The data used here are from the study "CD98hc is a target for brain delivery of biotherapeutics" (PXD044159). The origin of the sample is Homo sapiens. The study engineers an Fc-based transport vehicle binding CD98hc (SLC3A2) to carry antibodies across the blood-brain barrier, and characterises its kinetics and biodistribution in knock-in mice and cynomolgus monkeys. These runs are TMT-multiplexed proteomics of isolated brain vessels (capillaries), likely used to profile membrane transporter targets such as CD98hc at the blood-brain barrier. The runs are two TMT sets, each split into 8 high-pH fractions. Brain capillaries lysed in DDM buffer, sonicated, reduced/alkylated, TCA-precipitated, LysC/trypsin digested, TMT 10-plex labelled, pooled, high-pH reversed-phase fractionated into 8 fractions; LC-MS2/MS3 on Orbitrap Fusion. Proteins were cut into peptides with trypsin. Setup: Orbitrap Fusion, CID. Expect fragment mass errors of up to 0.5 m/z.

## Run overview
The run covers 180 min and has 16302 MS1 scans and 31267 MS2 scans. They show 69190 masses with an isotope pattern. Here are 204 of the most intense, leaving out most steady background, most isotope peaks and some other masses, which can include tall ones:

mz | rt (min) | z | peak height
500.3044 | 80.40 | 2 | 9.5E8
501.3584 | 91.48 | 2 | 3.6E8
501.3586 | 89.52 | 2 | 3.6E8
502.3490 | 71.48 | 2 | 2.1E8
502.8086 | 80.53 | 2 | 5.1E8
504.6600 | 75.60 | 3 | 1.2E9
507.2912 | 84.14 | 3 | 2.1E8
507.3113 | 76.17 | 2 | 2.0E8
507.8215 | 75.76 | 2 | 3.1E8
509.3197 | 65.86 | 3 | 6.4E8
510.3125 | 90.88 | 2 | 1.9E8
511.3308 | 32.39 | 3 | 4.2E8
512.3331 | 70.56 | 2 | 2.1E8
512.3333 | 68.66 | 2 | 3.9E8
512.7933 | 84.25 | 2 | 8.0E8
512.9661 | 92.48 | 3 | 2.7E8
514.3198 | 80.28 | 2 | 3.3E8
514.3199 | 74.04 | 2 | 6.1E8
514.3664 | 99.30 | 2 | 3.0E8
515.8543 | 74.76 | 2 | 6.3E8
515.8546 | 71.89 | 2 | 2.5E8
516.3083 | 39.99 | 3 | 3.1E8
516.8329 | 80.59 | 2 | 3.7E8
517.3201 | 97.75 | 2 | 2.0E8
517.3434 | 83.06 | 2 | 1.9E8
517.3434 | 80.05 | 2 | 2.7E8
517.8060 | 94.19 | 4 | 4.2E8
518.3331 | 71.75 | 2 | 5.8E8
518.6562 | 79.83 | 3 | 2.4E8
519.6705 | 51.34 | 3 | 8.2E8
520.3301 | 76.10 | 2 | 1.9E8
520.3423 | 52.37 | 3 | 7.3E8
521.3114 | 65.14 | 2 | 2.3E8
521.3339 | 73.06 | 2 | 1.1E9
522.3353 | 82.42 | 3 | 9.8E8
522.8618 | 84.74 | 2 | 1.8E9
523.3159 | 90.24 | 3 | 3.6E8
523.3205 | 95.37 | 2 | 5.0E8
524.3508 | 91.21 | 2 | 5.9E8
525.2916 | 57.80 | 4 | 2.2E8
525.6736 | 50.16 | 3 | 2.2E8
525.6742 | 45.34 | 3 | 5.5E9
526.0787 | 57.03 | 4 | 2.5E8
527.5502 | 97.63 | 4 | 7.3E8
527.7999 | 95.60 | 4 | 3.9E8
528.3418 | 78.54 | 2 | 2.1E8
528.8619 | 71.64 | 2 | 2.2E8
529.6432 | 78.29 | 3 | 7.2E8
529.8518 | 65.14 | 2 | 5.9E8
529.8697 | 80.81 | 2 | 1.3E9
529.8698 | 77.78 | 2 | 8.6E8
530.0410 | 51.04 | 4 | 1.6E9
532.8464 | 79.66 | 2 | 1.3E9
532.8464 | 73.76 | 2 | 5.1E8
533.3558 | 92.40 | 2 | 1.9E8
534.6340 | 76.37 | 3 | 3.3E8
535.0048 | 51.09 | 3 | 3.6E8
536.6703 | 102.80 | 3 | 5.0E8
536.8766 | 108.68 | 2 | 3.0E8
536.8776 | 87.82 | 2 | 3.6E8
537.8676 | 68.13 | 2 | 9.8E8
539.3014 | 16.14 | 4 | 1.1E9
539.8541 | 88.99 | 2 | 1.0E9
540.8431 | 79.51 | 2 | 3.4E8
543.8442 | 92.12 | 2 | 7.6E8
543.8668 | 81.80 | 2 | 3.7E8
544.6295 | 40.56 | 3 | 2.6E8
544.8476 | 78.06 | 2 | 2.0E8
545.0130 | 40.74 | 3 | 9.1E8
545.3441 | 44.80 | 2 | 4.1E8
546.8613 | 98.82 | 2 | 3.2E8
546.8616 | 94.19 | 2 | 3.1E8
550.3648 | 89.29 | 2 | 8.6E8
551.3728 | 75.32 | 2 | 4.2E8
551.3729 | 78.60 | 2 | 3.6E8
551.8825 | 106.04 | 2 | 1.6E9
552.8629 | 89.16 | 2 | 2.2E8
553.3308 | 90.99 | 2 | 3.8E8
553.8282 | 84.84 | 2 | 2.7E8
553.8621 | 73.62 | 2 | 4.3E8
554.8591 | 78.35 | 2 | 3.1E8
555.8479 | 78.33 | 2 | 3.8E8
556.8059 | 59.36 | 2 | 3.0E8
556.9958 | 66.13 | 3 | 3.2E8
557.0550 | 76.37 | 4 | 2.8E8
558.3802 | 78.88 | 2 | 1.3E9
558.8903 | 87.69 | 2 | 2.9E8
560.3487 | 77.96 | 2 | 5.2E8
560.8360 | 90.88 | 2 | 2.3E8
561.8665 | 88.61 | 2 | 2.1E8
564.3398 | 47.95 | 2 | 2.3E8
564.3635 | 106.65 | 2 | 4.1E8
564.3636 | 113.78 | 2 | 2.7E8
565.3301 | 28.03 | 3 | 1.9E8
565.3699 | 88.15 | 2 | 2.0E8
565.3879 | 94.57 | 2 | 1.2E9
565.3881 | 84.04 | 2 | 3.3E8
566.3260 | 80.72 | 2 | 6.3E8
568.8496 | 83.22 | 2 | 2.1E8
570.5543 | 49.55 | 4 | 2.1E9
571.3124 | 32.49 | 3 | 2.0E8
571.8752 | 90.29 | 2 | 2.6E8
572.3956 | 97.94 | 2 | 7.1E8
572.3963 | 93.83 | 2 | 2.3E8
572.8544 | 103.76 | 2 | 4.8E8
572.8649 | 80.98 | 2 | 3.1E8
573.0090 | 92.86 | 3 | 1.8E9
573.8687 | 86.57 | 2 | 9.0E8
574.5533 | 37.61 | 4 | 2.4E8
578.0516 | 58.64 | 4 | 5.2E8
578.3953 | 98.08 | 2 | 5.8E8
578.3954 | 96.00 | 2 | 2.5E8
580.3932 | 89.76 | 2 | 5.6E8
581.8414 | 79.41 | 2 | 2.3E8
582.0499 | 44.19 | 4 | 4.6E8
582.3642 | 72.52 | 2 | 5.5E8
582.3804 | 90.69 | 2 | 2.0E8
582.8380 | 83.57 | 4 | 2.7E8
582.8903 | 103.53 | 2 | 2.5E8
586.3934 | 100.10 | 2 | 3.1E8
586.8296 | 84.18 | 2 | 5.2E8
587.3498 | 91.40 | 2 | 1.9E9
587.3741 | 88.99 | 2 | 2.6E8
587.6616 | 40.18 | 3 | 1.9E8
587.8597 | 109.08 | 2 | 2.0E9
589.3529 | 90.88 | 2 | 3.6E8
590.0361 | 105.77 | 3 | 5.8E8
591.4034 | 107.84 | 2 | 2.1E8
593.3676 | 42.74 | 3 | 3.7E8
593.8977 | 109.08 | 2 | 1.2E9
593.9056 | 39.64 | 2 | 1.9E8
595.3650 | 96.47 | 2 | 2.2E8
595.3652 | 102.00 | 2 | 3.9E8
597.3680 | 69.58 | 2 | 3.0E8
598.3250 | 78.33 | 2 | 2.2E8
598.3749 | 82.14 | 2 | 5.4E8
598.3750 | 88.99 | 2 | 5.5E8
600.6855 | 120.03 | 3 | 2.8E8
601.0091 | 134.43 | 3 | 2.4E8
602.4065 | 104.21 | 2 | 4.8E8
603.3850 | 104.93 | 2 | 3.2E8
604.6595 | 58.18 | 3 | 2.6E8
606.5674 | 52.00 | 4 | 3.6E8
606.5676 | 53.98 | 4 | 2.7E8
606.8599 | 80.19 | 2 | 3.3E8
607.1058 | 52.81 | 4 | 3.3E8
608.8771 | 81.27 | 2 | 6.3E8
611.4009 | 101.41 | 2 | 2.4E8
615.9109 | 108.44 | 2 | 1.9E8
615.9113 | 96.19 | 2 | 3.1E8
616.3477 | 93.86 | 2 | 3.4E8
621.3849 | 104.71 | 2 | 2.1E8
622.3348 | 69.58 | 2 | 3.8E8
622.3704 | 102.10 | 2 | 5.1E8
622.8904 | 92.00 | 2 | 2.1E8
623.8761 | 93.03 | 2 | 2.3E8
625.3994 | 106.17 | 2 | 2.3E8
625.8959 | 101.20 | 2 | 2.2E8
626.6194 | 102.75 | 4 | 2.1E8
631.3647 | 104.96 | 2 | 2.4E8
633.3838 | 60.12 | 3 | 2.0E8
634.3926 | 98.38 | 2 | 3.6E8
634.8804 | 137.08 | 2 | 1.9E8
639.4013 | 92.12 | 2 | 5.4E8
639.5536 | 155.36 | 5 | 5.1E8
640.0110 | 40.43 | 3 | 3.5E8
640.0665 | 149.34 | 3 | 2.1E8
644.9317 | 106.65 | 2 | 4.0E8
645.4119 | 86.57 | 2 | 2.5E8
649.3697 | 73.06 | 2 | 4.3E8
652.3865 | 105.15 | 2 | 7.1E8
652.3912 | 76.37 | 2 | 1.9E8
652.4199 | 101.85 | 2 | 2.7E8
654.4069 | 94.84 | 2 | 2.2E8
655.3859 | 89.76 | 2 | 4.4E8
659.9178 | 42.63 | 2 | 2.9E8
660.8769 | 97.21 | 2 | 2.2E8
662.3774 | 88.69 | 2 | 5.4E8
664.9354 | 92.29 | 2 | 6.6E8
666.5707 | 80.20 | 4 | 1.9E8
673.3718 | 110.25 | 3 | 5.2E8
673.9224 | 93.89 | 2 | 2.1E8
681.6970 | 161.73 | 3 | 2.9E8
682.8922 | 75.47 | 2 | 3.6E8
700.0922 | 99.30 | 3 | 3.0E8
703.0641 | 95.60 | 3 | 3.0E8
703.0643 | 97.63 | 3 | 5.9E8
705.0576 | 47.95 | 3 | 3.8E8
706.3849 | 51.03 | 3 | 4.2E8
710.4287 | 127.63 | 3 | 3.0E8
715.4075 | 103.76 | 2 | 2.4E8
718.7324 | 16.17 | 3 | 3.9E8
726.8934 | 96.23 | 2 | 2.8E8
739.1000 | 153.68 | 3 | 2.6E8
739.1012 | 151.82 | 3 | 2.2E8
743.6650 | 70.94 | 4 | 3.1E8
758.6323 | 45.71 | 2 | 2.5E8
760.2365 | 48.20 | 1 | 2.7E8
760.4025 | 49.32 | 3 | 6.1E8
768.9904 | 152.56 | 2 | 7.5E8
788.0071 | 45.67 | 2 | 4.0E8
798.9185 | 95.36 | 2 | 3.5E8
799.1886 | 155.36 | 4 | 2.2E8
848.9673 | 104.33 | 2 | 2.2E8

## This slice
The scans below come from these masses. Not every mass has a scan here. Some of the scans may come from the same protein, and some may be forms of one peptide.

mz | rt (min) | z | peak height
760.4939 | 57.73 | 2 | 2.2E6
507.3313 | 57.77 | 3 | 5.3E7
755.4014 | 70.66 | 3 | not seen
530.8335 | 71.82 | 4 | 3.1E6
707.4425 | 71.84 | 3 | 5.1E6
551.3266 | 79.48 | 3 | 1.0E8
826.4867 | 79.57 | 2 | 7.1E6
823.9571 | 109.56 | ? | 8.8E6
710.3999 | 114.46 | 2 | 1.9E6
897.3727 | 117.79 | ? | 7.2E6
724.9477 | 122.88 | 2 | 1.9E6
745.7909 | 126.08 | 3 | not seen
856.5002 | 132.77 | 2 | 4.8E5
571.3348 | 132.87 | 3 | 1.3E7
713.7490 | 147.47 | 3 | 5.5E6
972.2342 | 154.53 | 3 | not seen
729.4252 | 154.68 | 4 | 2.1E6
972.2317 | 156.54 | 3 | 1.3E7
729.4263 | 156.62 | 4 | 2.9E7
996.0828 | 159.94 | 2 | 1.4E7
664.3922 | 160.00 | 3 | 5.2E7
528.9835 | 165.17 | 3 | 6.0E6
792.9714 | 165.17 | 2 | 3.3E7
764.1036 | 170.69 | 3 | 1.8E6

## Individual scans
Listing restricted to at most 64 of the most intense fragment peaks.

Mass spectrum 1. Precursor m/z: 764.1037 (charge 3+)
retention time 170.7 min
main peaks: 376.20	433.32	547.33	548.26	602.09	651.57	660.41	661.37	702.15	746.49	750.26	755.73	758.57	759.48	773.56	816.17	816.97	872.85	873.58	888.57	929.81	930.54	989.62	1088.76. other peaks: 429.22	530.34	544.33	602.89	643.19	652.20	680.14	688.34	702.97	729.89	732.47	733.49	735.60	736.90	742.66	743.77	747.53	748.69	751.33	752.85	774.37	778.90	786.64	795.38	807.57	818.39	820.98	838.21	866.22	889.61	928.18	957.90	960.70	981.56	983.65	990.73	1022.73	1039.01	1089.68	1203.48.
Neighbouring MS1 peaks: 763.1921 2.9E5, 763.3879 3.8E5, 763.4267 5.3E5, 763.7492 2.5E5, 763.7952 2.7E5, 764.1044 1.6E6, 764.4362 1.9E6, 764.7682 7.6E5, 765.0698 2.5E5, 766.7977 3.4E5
What each peak is:
- b13++, 816.17
- b9++, 602.09
- b14++, 872.85
- y3, 547.33
- y4, 660.41
- b15++, 929.81
- b12++, 759.48
- b10++, 651.57
- y2, 433.32
- b11++, 702.15
- y5, 773.56
- y4 isotope, 661.37
- y7, 989.62
- y3 isotope, 548.26
- y8, 1088.76
- y1, 376.20
- y6, 888.57
- b16++, 957.90
- y5 isotope, 774.37
- b8++, 544.33
- y6 isotope, 889.61
- y3-NH3, 530.34
- b5, 786.64
- y8 isotope, 1089.68
- y7 isotope, 990.73
- y12++, 752.85
Ranking:
1. [TMT6plex]-RPFGVAVMDVTDIINGK[TMT6plex] (confidence 0.99)
From: Dedicator of cytokinesis protein 1 (DOCK1, Q14185)

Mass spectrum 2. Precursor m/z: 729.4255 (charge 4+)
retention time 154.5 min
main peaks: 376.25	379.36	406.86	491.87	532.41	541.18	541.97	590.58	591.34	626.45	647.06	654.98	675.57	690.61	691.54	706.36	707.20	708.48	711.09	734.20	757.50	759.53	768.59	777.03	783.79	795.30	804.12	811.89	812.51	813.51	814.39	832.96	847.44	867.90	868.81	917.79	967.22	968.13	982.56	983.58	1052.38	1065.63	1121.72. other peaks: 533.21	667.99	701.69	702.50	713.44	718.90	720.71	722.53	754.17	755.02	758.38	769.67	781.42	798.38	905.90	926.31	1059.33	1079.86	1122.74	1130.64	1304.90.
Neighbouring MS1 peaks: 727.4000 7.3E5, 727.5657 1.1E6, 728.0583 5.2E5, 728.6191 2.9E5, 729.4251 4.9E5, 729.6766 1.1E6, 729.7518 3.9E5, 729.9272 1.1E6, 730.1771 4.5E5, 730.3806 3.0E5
What each peak is:
- y13++, 690.61
- b8, 812.51
- b17++, 768.59
- y8++, 491.87
- b22++, 967.22
- b15++, 675.57
- y8, 982.56
- b8 isotope, 813.51
- y12++, 654.98
- y22++, 1052.38
- y16++, 811.89
- b21++, 917.79
- y11++, 626.45
- y3, 532.41
- y6++, 379.36
- b18++, 804.12
- b19++, 832.96
- y6, 757.50
- b17-H2O++, 759.53
- y1, 376.25
- y14++, 734.20
- y15++, 783.79
- y8 isotope, 983.58
- b11, 1065.63
- b7, 713.44
- y3 isotope, 533.21
- b24++, 1079.86
- y6 isotope, 758.38
- y24++, 1130.64
Ranking:
1. [TMT6plex]-AGAGLGGVPGVGGLGVSAGAVVPQPGAGVK[TMT6plex] (confidence 0.99)
From: Elastin (ELN, P15502)

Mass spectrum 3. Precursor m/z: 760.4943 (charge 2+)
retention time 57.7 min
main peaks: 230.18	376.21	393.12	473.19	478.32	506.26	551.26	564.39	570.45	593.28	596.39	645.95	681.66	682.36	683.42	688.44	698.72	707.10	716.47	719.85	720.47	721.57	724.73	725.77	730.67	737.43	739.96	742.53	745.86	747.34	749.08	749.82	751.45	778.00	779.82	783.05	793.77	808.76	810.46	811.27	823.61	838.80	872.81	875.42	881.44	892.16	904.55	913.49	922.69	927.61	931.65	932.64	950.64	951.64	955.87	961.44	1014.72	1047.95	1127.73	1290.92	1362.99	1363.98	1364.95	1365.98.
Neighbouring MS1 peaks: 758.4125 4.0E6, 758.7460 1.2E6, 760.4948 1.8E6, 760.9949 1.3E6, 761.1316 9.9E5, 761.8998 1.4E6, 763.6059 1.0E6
What each peak is:
- y3, 570.45
- b4, 950.64
- y1, 376.21
- parent-H2O++, 751.45
- y5, 1014.72
- y4, 927.61
- y6, 1127.73
- b4-H2O, 932.64
- b3, 593.28
- b4 isotope, 951.64
- b1, 393.12
- y2, 473.19
- a2, 478.32
- b2, 506.26
Ranking:
1. [TMT6plex]-YLSK[TMT6plex]PPK[TMT6plex] (confidence 0.99)
From: Disco-interacting protein 2 homolog B (DIP2B, Q9P265)

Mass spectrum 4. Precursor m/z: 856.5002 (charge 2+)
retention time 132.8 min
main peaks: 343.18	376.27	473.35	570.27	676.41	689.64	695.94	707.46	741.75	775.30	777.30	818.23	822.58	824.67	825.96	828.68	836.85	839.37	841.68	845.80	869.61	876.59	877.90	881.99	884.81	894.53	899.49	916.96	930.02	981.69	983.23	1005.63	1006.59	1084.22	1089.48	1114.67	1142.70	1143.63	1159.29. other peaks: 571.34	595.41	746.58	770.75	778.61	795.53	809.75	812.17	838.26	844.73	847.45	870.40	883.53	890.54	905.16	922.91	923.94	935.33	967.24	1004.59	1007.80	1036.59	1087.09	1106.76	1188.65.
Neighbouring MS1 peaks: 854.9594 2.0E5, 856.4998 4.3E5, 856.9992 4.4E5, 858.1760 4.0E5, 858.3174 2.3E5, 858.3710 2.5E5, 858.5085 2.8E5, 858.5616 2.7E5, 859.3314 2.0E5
What each peak is:
- b7, 1142.70
- b6, 1005.63
- y3, 570.27
- y4, 707.46
- y1, 376.27
- b6 isotope, 1006.59
- y2, 473.35
- y5, 822.58
- b4, 777.30
- b3, 676.41
- b7 isotope, 1143.63
- b1, 343.18
- y3 isotope, 571.34
- parent-H2O++, 847.45
- b5, 890.54
- y7, 1036.59
- y6, 935.33
Ranking:
1. [TMT6plex]-LWFTLDHPPK[TMT6plex] (confidence 0.99)
From: NADH-cytochrome b5 reductase 1 (CYB5R1, Q9UHQ9)

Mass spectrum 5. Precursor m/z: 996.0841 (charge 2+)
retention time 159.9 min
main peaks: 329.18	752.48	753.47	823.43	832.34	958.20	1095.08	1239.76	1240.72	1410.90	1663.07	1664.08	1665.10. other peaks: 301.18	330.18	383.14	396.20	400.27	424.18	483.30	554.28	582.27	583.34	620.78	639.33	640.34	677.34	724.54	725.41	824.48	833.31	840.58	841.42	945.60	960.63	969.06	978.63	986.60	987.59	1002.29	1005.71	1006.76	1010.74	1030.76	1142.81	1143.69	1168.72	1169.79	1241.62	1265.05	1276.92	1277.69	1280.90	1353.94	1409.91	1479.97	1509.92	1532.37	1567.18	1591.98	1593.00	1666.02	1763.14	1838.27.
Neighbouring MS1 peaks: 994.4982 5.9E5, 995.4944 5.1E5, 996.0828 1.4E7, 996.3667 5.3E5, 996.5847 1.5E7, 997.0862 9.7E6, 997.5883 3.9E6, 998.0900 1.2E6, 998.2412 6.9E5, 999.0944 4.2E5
What each peak is:
- y18++, 832.34
- y13, 1239.76
- y18, 1663.07
- b1, 329.18
- b6, 752.48
- y9, 823.43
- b6 isotope, 753.47
- y9 isotope, 824.48
- b5, 639.33
- y15, 1409.91
- y10, 986.60
- a1, 301.18
- b4, 582.27
- y4, 400.27
- b10, 1168.72
- a6, 724.54
- b15, 1591.98
- b9, 1005.71
- b3, 483.30
- b5 isotope, 640.34
- a4, 554.28
- b9 isotope, 1006.76
- b4 isotope, 583.34
Ranking:
1. [TMT6plex]-VPGVGLPGVYPGGVLPGAR (confidence 0.99)
From: Elastin (ELN, P15502)

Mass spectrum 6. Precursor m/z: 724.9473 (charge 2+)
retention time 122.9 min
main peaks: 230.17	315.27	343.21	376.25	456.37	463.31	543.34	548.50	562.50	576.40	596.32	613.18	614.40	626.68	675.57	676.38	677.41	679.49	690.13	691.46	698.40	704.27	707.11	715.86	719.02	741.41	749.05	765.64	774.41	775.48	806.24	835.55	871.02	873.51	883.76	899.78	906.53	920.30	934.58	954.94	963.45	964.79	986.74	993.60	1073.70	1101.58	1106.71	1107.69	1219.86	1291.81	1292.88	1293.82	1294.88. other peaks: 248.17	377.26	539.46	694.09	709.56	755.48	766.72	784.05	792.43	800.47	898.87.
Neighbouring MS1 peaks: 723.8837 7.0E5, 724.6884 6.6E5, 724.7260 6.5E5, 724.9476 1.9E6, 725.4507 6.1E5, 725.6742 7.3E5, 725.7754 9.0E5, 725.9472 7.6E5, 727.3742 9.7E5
What each peak is:
- y8, 1106.71
- y7, 993.60
- b1, 343.21
- b2, 456.37
- y3, 576.40
- parent-H2O++, 715.86
- y1, 376.25
- y2, 463.31
- y5, 835.55
- b7, 986.74
- y6, 906.53
- b6, 873.51
- b3, 543.34
- b5, 774.41
- y4, 675.57
- a1, 315.27
- b8, 1073.70
- b4-H2O, 596.32
- y8 isotope, 1107.69
- y1 isotope, 377.26
Ranking:
1. [TMT6plex]-ILSAC[Carbamidomethyl]VLSK[TMT6plex] (confidence 0.99)
From: Protein-serine O-palmitoleoyltransferase porcupine (PORCN, Q9H237)

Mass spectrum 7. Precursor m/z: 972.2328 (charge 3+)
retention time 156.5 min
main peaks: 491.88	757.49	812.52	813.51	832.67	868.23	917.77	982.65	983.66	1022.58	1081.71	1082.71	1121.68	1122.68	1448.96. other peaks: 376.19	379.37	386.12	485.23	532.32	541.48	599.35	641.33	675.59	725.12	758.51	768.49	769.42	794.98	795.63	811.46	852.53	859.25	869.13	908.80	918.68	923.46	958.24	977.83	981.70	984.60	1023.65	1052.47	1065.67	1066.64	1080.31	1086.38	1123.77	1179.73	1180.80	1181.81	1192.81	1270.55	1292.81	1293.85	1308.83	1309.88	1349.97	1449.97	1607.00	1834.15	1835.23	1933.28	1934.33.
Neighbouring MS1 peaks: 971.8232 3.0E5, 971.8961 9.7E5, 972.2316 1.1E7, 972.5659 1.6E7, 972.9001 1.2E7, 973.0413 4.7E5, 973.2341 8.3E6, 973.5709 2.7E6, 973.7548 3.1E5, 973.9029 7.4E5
Same neutral mass as scan 2, in a different charge state, but 2 min later. Shared peaks include scan 2's b17++, b19++, b21++, y3, y6, y6++, y8 and y8++.
What each peak is:
- y8, 982.65
- b21++, 917.77
- b8, 812.52
- b20++, 868.23
- y8 isotope, 983.66
- y9, 1081.71
- b8 isotope, 813.51
- y9 isotope, 1082.71
- y6, 757.49
- b19++, 832.67
- y8++, 491.88
- b16, 1448.96
- b11, 1065.67
- b16++, 725.12
- y10, 1180.80
- b22 isotope, 1934.33
- b14, 1292.81
- b18-H2O++, 794.98
- b11 isotope, 1066.64
- b22, 1933.28
- y9++, 541.48
- b14 isotope, 1293.85
- y10 isotope, 1181.81
- b15++, 675.59
- b21-H2O++, 908.80
- y6 isotope, 758.51
- y12, 1308.83
- b22-H2O++, 958.24
- b20-H2O++, 859.25
- b17++, 768.49
- y12 isotope, 1309.88
- b21 isotope, 1835.23
- y6++, 379.37
- b21, 1834.15
- y3, 532.32
- b13, 1179.73
- b5, 599.35
- b18, 1607.00
- b15, 1349.97
Ranking:
1. [TMT6plex]-AGAGLGGVPGVGGLGVSAGAVVPQPGAGVK[TMT6plex] (confidence 0.98)
From: Elastin (ELN, P15502)

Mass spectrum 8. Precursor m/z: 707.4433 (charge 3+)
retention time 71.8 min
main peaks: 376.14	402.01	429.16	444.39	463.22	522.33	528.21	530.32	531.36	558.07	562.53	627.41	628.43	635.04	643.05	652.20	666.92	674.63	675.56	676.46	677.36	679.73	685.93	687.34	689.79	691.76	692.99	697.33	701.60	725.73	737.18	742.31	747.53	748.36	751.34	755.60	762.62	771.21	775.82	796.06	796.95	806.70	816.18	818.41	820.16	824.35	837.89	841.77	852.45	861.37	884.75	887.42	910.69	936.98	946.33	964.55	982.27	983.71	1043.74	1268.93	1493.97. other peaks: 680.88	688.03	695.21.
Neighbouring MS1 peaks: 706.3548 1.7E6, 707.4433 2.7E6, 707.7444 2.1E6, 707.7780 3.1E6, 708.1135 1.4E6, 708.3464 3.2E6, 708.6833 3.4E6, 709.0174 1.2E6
What each peak is:
- y9++, 635.04
- b5, 627.41
- y11++, 747.53
- b13++, 796.06
- y3, 530.32
- b7, 852.45
- b4, 528.21
- parent-H2O+++, 701.60
- y9, 1268.93
- y15++, 910.69
- y6, 1043.74
- y4++, 444.39
- y4, 887.42
- b5 isotope, 628.43
- y6++, 522.33
- y3 isotope, 531.36
- y1, 376.14
- y7++, 558.07
- b3, 429.16
- y11, 1493.97
Ranking:
1. [TMT6plex]-AGAVVPQPGAGVK[TMT6plex]PGK[TMT6plex] (confidence 0.99)
From: Elastin (ELN, P15502)

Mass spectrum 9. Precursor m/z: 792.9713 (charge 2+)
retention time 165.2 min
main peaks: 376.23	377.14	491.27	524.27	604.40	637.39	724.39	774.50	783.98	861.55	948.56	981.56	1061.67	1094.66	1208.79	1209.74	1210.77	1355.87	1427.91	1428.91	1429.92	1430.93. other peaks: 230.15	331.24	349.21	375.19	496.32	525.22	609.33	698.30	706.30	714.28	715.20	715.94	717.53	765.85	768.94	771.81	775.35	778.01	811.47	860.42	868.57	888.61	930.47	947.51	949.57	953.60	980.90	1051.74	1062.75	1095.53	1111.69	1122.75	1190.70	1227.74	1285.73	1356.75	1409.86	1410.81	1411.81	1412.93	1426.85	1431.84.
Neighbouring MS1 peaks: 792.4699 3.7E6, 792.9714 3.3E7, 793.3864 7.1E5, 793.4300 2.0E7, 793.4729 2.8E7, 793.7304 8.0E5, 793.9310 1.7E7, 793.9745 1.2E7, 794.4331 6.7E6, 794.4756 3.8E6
What each peak is:
- b9, 1209.74
- y1, 376.23
- y7, 948.56
- y9, 1208.79
- b3, 637.39
- y8, 1061.67
- b2, 524.27
- parent-H2O++, 783.98
- y1 isotope, 377.14
- b8, 1094.66
- y5, 774.50
- b7, 981.56
- y6, 861.55
- y2, 491.27
- y3, 604.40
- b4, 724.39
- b9 isotope, 1210.77
- b5, 811.47
- b6, 868.57
- a1, 349.21
- a2, 496.32
- y4, 717.53
- a3, 609.33
- b8 isotope, 1095.53
- y7 isotope, 949.57
- a7, 953.60
- y5 isotope, 775.35
- y7-H2O, 930.47
- b4-H2O, 706.30
- y8 isotope, 1062.75
- b2 isotope, 525.22
- y9-H2O, 1190.70
Ranking:
1. [TMT6plex]-FFLSSGLIDK[TMT6plex] (confidence 0.99)
From: Transmembrane protein 43 (TMEM43, Q9BTV4)

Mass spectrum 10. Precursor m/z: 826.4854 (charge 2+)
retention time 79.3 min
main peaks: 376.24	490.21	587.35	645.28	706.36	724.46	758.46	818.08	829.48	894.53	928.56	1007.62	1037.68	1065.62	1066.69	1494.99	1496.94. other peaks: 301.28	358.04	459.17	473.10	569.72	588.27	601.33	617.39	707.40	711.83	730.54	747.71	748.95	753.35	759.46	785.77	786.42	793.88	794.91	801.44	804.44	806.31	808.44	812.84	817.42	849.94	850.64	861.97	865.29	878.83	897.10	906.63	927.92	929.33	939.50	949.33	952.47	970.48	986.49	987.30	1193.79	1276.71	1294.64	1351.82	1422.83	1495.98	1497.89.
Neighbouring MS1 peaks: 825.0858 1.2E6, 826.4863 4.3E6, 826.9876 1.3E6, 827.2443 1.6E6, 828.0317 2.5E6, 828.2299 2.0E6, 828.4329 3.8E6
What each peak is:
- y3, 587.35
- b8, 1065.62
- b7, 928.56
- b6, 829.48
- y4, 724.46
- b5, 758.46
- y6, 894.53
- y4-H2O, 706.36
- y7, 1007.62
- b4, 645.28
- y2, 490.21
- y1, 376.24
- a8, 1037.68
- b8 isotope, 1066.69
- parent-H2O++, 817.42
- b3, 459.17
- y3 isotope, 588.27
- y8, 1193.79
- b5 isotope, 759.46
- y10, 1351.82
- b1, 301.28
- a6, 801.44
- a4, 617.39
Ranking:
1. [TMT6plex]-AGTWLAVHPNK[TMT6plex] (confidence 0.99)
From: Sushi domain-containing protein 2 (SUSD2, Q9UGT4)

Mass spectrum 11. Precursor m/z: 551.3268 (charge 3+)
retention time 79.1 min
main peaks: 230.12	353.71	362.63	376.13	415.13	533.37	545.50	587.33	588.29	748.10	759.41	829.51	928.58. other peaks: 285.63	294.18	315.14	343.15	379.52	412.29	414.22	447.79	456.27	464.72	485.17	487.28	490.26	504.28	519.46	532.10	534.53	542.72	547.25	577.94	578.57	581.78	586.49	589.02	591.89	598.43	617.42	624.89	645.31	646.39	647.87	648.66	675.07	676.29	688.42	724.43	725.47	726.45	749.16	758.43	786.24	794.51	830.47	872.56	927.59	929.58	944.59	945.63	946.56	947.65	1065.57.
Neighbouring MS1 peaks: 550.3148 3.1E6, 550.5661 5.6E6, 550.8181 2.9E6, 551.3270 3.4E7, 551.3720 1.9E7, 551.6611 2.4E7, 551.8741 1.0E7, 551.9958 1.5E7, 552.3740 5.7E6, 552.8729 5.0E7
The same neutral mass as scan 10, in a different charge state and at about the same time. Recurring here: scan 10's b5, b6, b7, b8, y1, y2, y3 and y4.
What each peak is:
- y3, 587.33
- b8++, 533.37
- b7, 928.58
- b6, 829.51
- y3 isotope, 588.29
- y4++, 362.63
- b3++, 230.12
- y1, 376.13
- parent-H2O+++, 545.50
- b6++, 415.13
- y3++, 294.18
- b7 isotope, 929.58
- y7++, 504.28
- y2, 490.26
- y4, 724.43
- b5, 758.43
- b4, 645.31
- b7++, 464.72
- b6 isotope, 830.47
- y9++, 647.87
- y5++, 412.29
- b8, 1065.57
- b9++, 581.78
- y4 isotope, 725.47
Ranking:
1. [TMT6plex]-AGTWLAVHPNK[TMT6plex] (confidence 0.99)
From: Sushi domain-containing protein 2 (SUSD2, Q9UGT4)

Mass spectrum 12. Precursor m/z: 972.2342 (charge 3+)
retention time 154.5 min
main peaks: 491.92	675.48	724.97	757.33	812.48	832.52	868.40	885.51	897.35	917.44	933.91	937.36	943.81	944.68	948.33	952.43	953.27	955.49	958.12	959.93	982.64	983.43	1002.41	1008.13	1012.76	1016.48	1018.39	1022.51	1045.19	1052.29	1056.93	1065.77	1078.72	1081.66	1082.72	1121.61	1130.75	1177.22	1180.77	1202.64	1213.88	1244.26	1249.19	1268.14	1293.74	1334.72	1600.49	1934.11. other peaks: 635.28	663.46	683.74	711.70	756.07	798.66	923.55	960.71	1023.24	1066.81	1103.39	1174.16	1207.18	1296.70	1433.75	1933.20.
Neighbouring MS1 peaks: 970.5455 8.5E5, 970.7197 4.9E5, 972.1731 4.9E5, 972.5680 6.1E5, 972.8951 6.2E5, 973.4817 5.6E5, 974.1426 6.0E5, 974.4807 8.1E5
The same precursor as scan 7, but 2 min earlier. Recurring here: scan 7's b16++, b19++, b22, y6, y8, y8++, y9 and y10.
What each peak is:
- y8, 982.64
- y9, 1081.66
- b22-H2O++, 958.12
- y22++, 1052.29
- y18++, 897.35
- b11, 1065.77
- y8++, 491.92
- y9 isotope, 1082.72
- b16++, 724.97
- y10, 1180.77
- y6, 757.33
- b19++, 832.52
- y7, 885.51
- b15++, 675.48
- b11 isotope, 1066.81
- y26-NH3++, 1207.18
- b22, 1933.20
Ranking:
1. [TMT6plex]-AGAGLGGVPGVGGLGVSAGAVVPQPGAGVK[TMT6plex] (confidence 0.90)
From: Elastin (ELN, P15502)

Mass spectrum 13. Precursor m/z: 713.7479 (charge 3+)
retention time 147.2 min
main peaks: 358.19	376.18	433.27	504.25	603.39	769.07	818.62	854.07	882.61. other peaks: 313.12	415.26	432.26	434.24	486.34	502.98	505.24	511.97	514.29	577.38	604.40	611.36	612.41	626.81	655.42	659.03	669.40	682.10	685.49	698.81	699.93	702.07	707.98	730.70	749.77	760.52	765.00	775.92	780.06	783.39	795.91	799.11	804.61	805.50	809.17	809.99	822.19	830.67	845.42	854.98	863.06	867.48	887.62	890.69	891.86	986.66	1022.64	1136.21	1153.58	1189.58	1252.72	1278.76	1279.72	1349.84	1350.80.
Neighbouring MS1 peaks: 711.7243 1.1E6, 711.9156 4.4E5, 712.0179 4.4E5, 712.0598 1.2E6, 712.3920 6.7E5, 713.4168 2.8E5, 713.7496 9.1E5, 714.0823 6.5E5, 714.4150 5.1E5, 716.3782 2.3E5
What each peak is:
- b14++, 769.07
- b15++, 818.62
- b16++, 854.07
- y2, 433.27
- y3, 504.25
- y4, 603.39
- b17++ or y17-H2O++, 882.61
- b1, 358.19
- y1, 376.18
- parent-H2O+++, 707.98
- y2 isotope, 434.24
- b10++, 577.38
- b11++, 626.81
- b11, 1252.72
- y3 isotope, 505.24
- b9, 1022.64
- y2-H2O, 415.26
- b9++, 511.97
- y7, 887.62
- y4 isotope, 604.40
- b10, 1153.58
- y14++, 765.00
- b4, 611.36
- y3-H2O, 486.34
- y6, 830.67
Ranking:
1. [TMT6plex]-QPGVGPASVMVGNLVAGK[TMT6plex] (confidence 0.99)
From: Disco-interacting protein 2 homolog B (DIP2B, Q9P265)

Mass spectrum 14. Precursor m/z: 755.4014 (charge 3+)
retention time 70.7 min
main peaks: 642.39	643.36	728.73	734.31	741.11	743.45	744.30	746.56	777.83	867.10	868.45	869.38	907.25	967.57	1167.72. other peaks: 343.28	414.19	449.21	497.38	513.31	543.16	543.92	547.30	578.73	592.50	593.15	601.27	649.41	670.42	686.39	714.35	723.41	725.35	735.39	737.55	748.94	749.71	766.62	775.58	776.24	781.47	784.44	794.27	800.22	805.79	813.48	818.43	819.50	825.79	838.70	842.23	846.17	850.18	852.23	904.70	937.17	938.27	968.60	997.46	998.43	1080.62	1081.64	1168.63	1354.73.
What each peak is:
- b8-NH3, 1167.72
- y10, 967.57
- b8-NH3 isotope, 1168.63
- y7, 686.39
- y10 isotope, 968.60
- b1, 343.28
- b10, 1354.73
- y11, 1080.62
- y13++, 670.42
- y17++, 904.70
- b9++, 649.41
Ranking:
1. [TMT6plex]-INM[Oxidation]AHLC[Carbamidomethyl]VIGSHAVNGVAR (confidence 0.90)
From: Glycogen phosphorylase, brain form (PYGB, P11216)

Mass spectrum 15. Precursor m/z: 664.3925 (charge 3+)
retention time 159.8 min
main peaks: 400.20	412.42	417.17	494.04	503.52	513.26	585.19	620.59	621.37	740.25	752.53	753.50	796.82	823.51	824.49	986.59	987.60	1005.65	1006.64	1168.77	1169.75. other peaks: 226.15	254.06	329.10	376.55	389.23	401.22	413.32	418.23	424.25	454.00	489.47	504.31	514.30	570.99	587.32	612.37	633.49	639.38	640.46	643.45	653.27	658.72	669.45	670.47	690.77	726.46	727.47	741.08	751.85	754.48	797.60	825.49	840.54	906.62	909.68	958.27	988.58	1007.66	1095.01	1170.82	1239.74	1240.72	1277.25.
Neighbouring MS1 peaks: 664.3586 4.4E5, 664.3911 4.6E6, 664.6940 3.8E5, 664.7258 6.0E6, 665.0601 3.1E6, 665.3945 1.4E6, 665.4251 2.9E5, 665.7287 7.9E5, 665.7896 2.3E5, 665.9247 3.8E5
The same neutral mass as scan 5, in a different charge state and at about the same time. The peaks in common include that scan's b5, b6, b9, b10, y4, y9, y10 and y13.
What each peak is:
- b10++, 585.19
- y9, 823.51
- y13++, 620.59
- b9++, 503.52
- b6, 752.53
- y9 isotope, 824.49
- y9++, 412.42
- b6 isotope, 753.50
- b15++, 796.82
- b14++, 740.25
- y10++, 494.04
- b10, 1168.77
- y10, 986.59
- y4, 400.20
- b9, 1005.65
- y5, 513.26
- b5, 639.38
- parent-H2O+++, 658.72
- y8, 726.46
- y4 isotope, 401.22
- y7, 669.45
- y13, 1239.74
- y8 isotope, 727.47
- b11++, 633.49
- b8, 906.62
- b5 isotope, 640.46
- y5 isotope, 514.30
- y6, 612.37
Ranking:
1. [TMT6plex]-VPGVGLPGVYPGGVLPGAR (confidence 0.99)
From: Elastin (ELN, P15502)

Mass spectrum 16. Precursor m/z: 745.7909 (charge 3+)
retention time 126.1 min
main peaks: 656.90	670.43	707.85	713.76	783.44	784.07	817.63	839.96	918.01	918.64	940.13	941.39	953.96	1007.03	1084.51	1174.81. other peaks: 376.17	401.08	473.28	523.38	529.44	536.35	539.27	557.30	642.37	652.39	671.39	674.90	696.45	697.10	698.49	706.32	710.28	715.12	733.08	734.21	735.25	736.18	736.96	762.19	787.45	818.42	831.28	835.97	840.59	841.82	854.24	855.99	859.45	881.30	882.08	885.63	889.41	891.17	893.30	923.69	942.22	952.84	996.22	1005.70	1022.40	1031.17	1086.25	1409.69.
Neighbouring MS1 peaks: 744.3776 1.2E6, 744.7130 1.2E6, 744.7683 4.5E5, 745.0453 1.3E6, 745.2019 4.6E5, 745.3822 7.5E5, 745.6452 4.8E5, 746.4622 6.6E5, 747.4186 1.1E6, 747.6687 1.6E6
What each peak is:
- y12++, 783.44
- y13++, 839.96
- y9++, 656.90
- b7, 670.43
- y15++, 918.01
- y18+++, 697.10
- b7-H2O, 652.39
- b10, 923.69
- b6, 557.30
- b7 isotope, 671.39
- y17++, 996.22
- b6-H2O, 539.27
- y2, 473.28
- b4, 401.08
- y1, 376.17
Ranking:
1. FPGVGVLPGVPTGAGVK[TMT6plex]PK[TMT6plex] (confidence 0.99)
From: Elastin (ELN, P15502)

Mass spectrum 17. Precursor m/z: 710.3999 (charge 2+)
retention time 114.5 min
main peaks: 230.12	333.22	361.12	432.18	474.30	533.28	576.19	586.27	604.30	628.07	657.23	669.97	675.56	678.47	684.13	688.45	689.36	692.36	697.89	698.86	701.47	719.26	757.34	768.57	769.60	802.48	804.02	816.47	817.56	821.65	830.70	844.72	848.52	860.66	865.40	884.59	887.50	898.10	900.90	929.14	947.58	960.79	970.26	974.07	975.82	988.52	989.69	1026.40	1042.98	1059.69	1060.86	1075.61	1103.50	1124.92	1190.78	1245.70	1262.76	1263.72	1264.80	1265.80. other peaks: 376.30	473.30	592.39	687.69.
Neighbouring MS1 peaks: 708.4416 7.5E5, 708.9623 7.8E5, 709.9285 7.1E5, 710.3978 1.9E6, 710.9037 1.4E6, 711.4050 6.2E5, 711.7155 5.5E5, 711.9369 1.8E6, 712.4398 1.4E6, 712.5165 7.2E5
What each peak is:
- y7, 816.47
- y10, 1059.69
- y9, 988.52
- b4, 604.30
- b3, 533.28
- b2, 432.18
- b1, 361.12
- y8, 887.50
- b6, 848.52
- b4-H2O, 586.27
- b7, 947.58
- b8, 1075.61
- y9 isotope, 989.69
- b10, 1245.70
- a1, 333.22
- y10 isotope, 1060.86
- y7 isotope, 817.56
- y4, 473.30
Ranking:
1. [TMT6plex]-MATAPFVQIGR (confidence 0.99)
From: Transmembrane protein 43 (TMEM43, Q9BTV4)

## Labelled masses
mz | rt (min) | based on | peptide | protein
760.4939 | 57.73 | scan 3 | [TMT6plex]-YLSK[TMT6plex]PPK[TMT6plex] | DIP2B
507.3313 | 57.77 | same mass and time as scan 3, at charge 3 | [TMT6plex]-YLSK[TMT6plex]PPK[TMT6plex] | DIP2B
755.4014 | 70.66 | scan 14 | [TMT6plex]-INM[Oxidation]AHLC[Carbamidomethyl]VIGSHAVNGVAR | PYGB
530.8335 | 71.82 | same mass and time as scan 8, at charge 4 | [TMT6plex]-AGAVVPQPGAGVK[TMT6plex]PGK[TMT6plex] | ELN
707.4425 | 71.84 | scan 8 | [TMT6plex]-AGAVVPQPGAGVK[TMT6plex]PGK[TMT6plex] | ELN
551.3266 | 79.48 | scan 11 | [TMT6plex]-AGTWLAVHPNK[TMT6plex] | SUSD2
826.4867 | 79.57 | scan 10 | [TMT6plex]-AGTWLAVHPNK[TMT6plex] | SUSD2
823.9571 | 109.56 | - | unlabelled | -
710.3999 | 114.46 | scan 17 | [TMT6plex]-MATAPFVQIGR | TMEM43
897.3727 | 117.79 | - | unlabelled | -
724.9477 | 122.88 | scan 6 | [TMT6plex]-ILSAC[Carbamidomethyl]VLSK[TMT6plex] | PORCN
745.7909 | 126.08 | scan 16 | FPGVGVLPGVPTGAGVK[TMT6plex]PK[TMT6plex] | ELN
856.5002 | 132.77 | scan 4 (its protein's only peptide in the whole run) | [TMT6plex]-LWFTLDHPPK[TMT6plex] | CYB5R1 (rests on one peptide)
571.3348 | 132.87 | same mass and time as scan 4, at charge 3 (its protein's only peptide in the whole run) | [TMT6plex]-LWFTLDHPPK[TMT6plex] | CYB5R1 (rests on one peptide)
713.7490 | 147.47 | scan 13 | [TMT6plex]-QPGVGPASVMVGNLVAGK[TMT6plex] | DIP2B
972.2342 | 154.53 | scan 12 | [TMT6plex]-AGAGLGGVPGVGGLGVSAGAVVPQPGAGVK[TMT6plex] | ELN
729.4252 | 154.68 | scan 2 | [TMT6plex]-AGAGLGGVPGVGGLGVSAGAVVPQPGAGVK[TMT6plex] | ELN
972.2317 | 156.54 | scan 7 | [TMT6plex]-AGAGLGGVPGVGGLGVSAGAVVPQPGAGVK[TMT6plex] | ELN
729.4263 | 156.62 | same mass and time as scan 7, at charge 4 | [TMT6plex]-AGAGLGGVPGVGGLGVSAGAVVPQPGAGVK[TMT6plex] | ELN
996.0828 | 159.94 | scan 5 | [TMT6plex]-VPGVGLPGVYPGGVLPGAR | ELN
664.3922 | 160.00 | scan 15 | [TMT6plex]-VPGVGLPGVYPGGVLPGAR | ELN
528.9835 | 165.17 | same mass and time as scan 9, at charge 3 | [TMT6plex]-FFLSSGLIDK[TMT6plex] | TMEM43
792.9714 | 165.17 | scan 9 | [TMT6plex]-FFLSSGLIDK[TMT6plex] | TMEM43
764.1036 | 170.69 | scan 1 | [TMT6plex]-RPFGVAVMDVTDIINGK[TMT6plex] | DOCK1

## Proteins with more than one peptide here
- Scans 2, 5, 7, 8, 12, 15 and 16: 4 peptides of Elastin (ELN, P15502). These scans cover residues 108-178 of its 786 residues.
- Scans 3 and 13: 2 peptides of Disco-interacting protein 2 homolog B (DIP2B, Q9P265). These scans cover residues 494-500 and 949-966 of its 1576 residues.
- Scans 9 and 17: 2 peptides of Transmembrane protein 43 (TMEM43, Q9BTV4). These scans cover residues 179-199 of its 400 residues.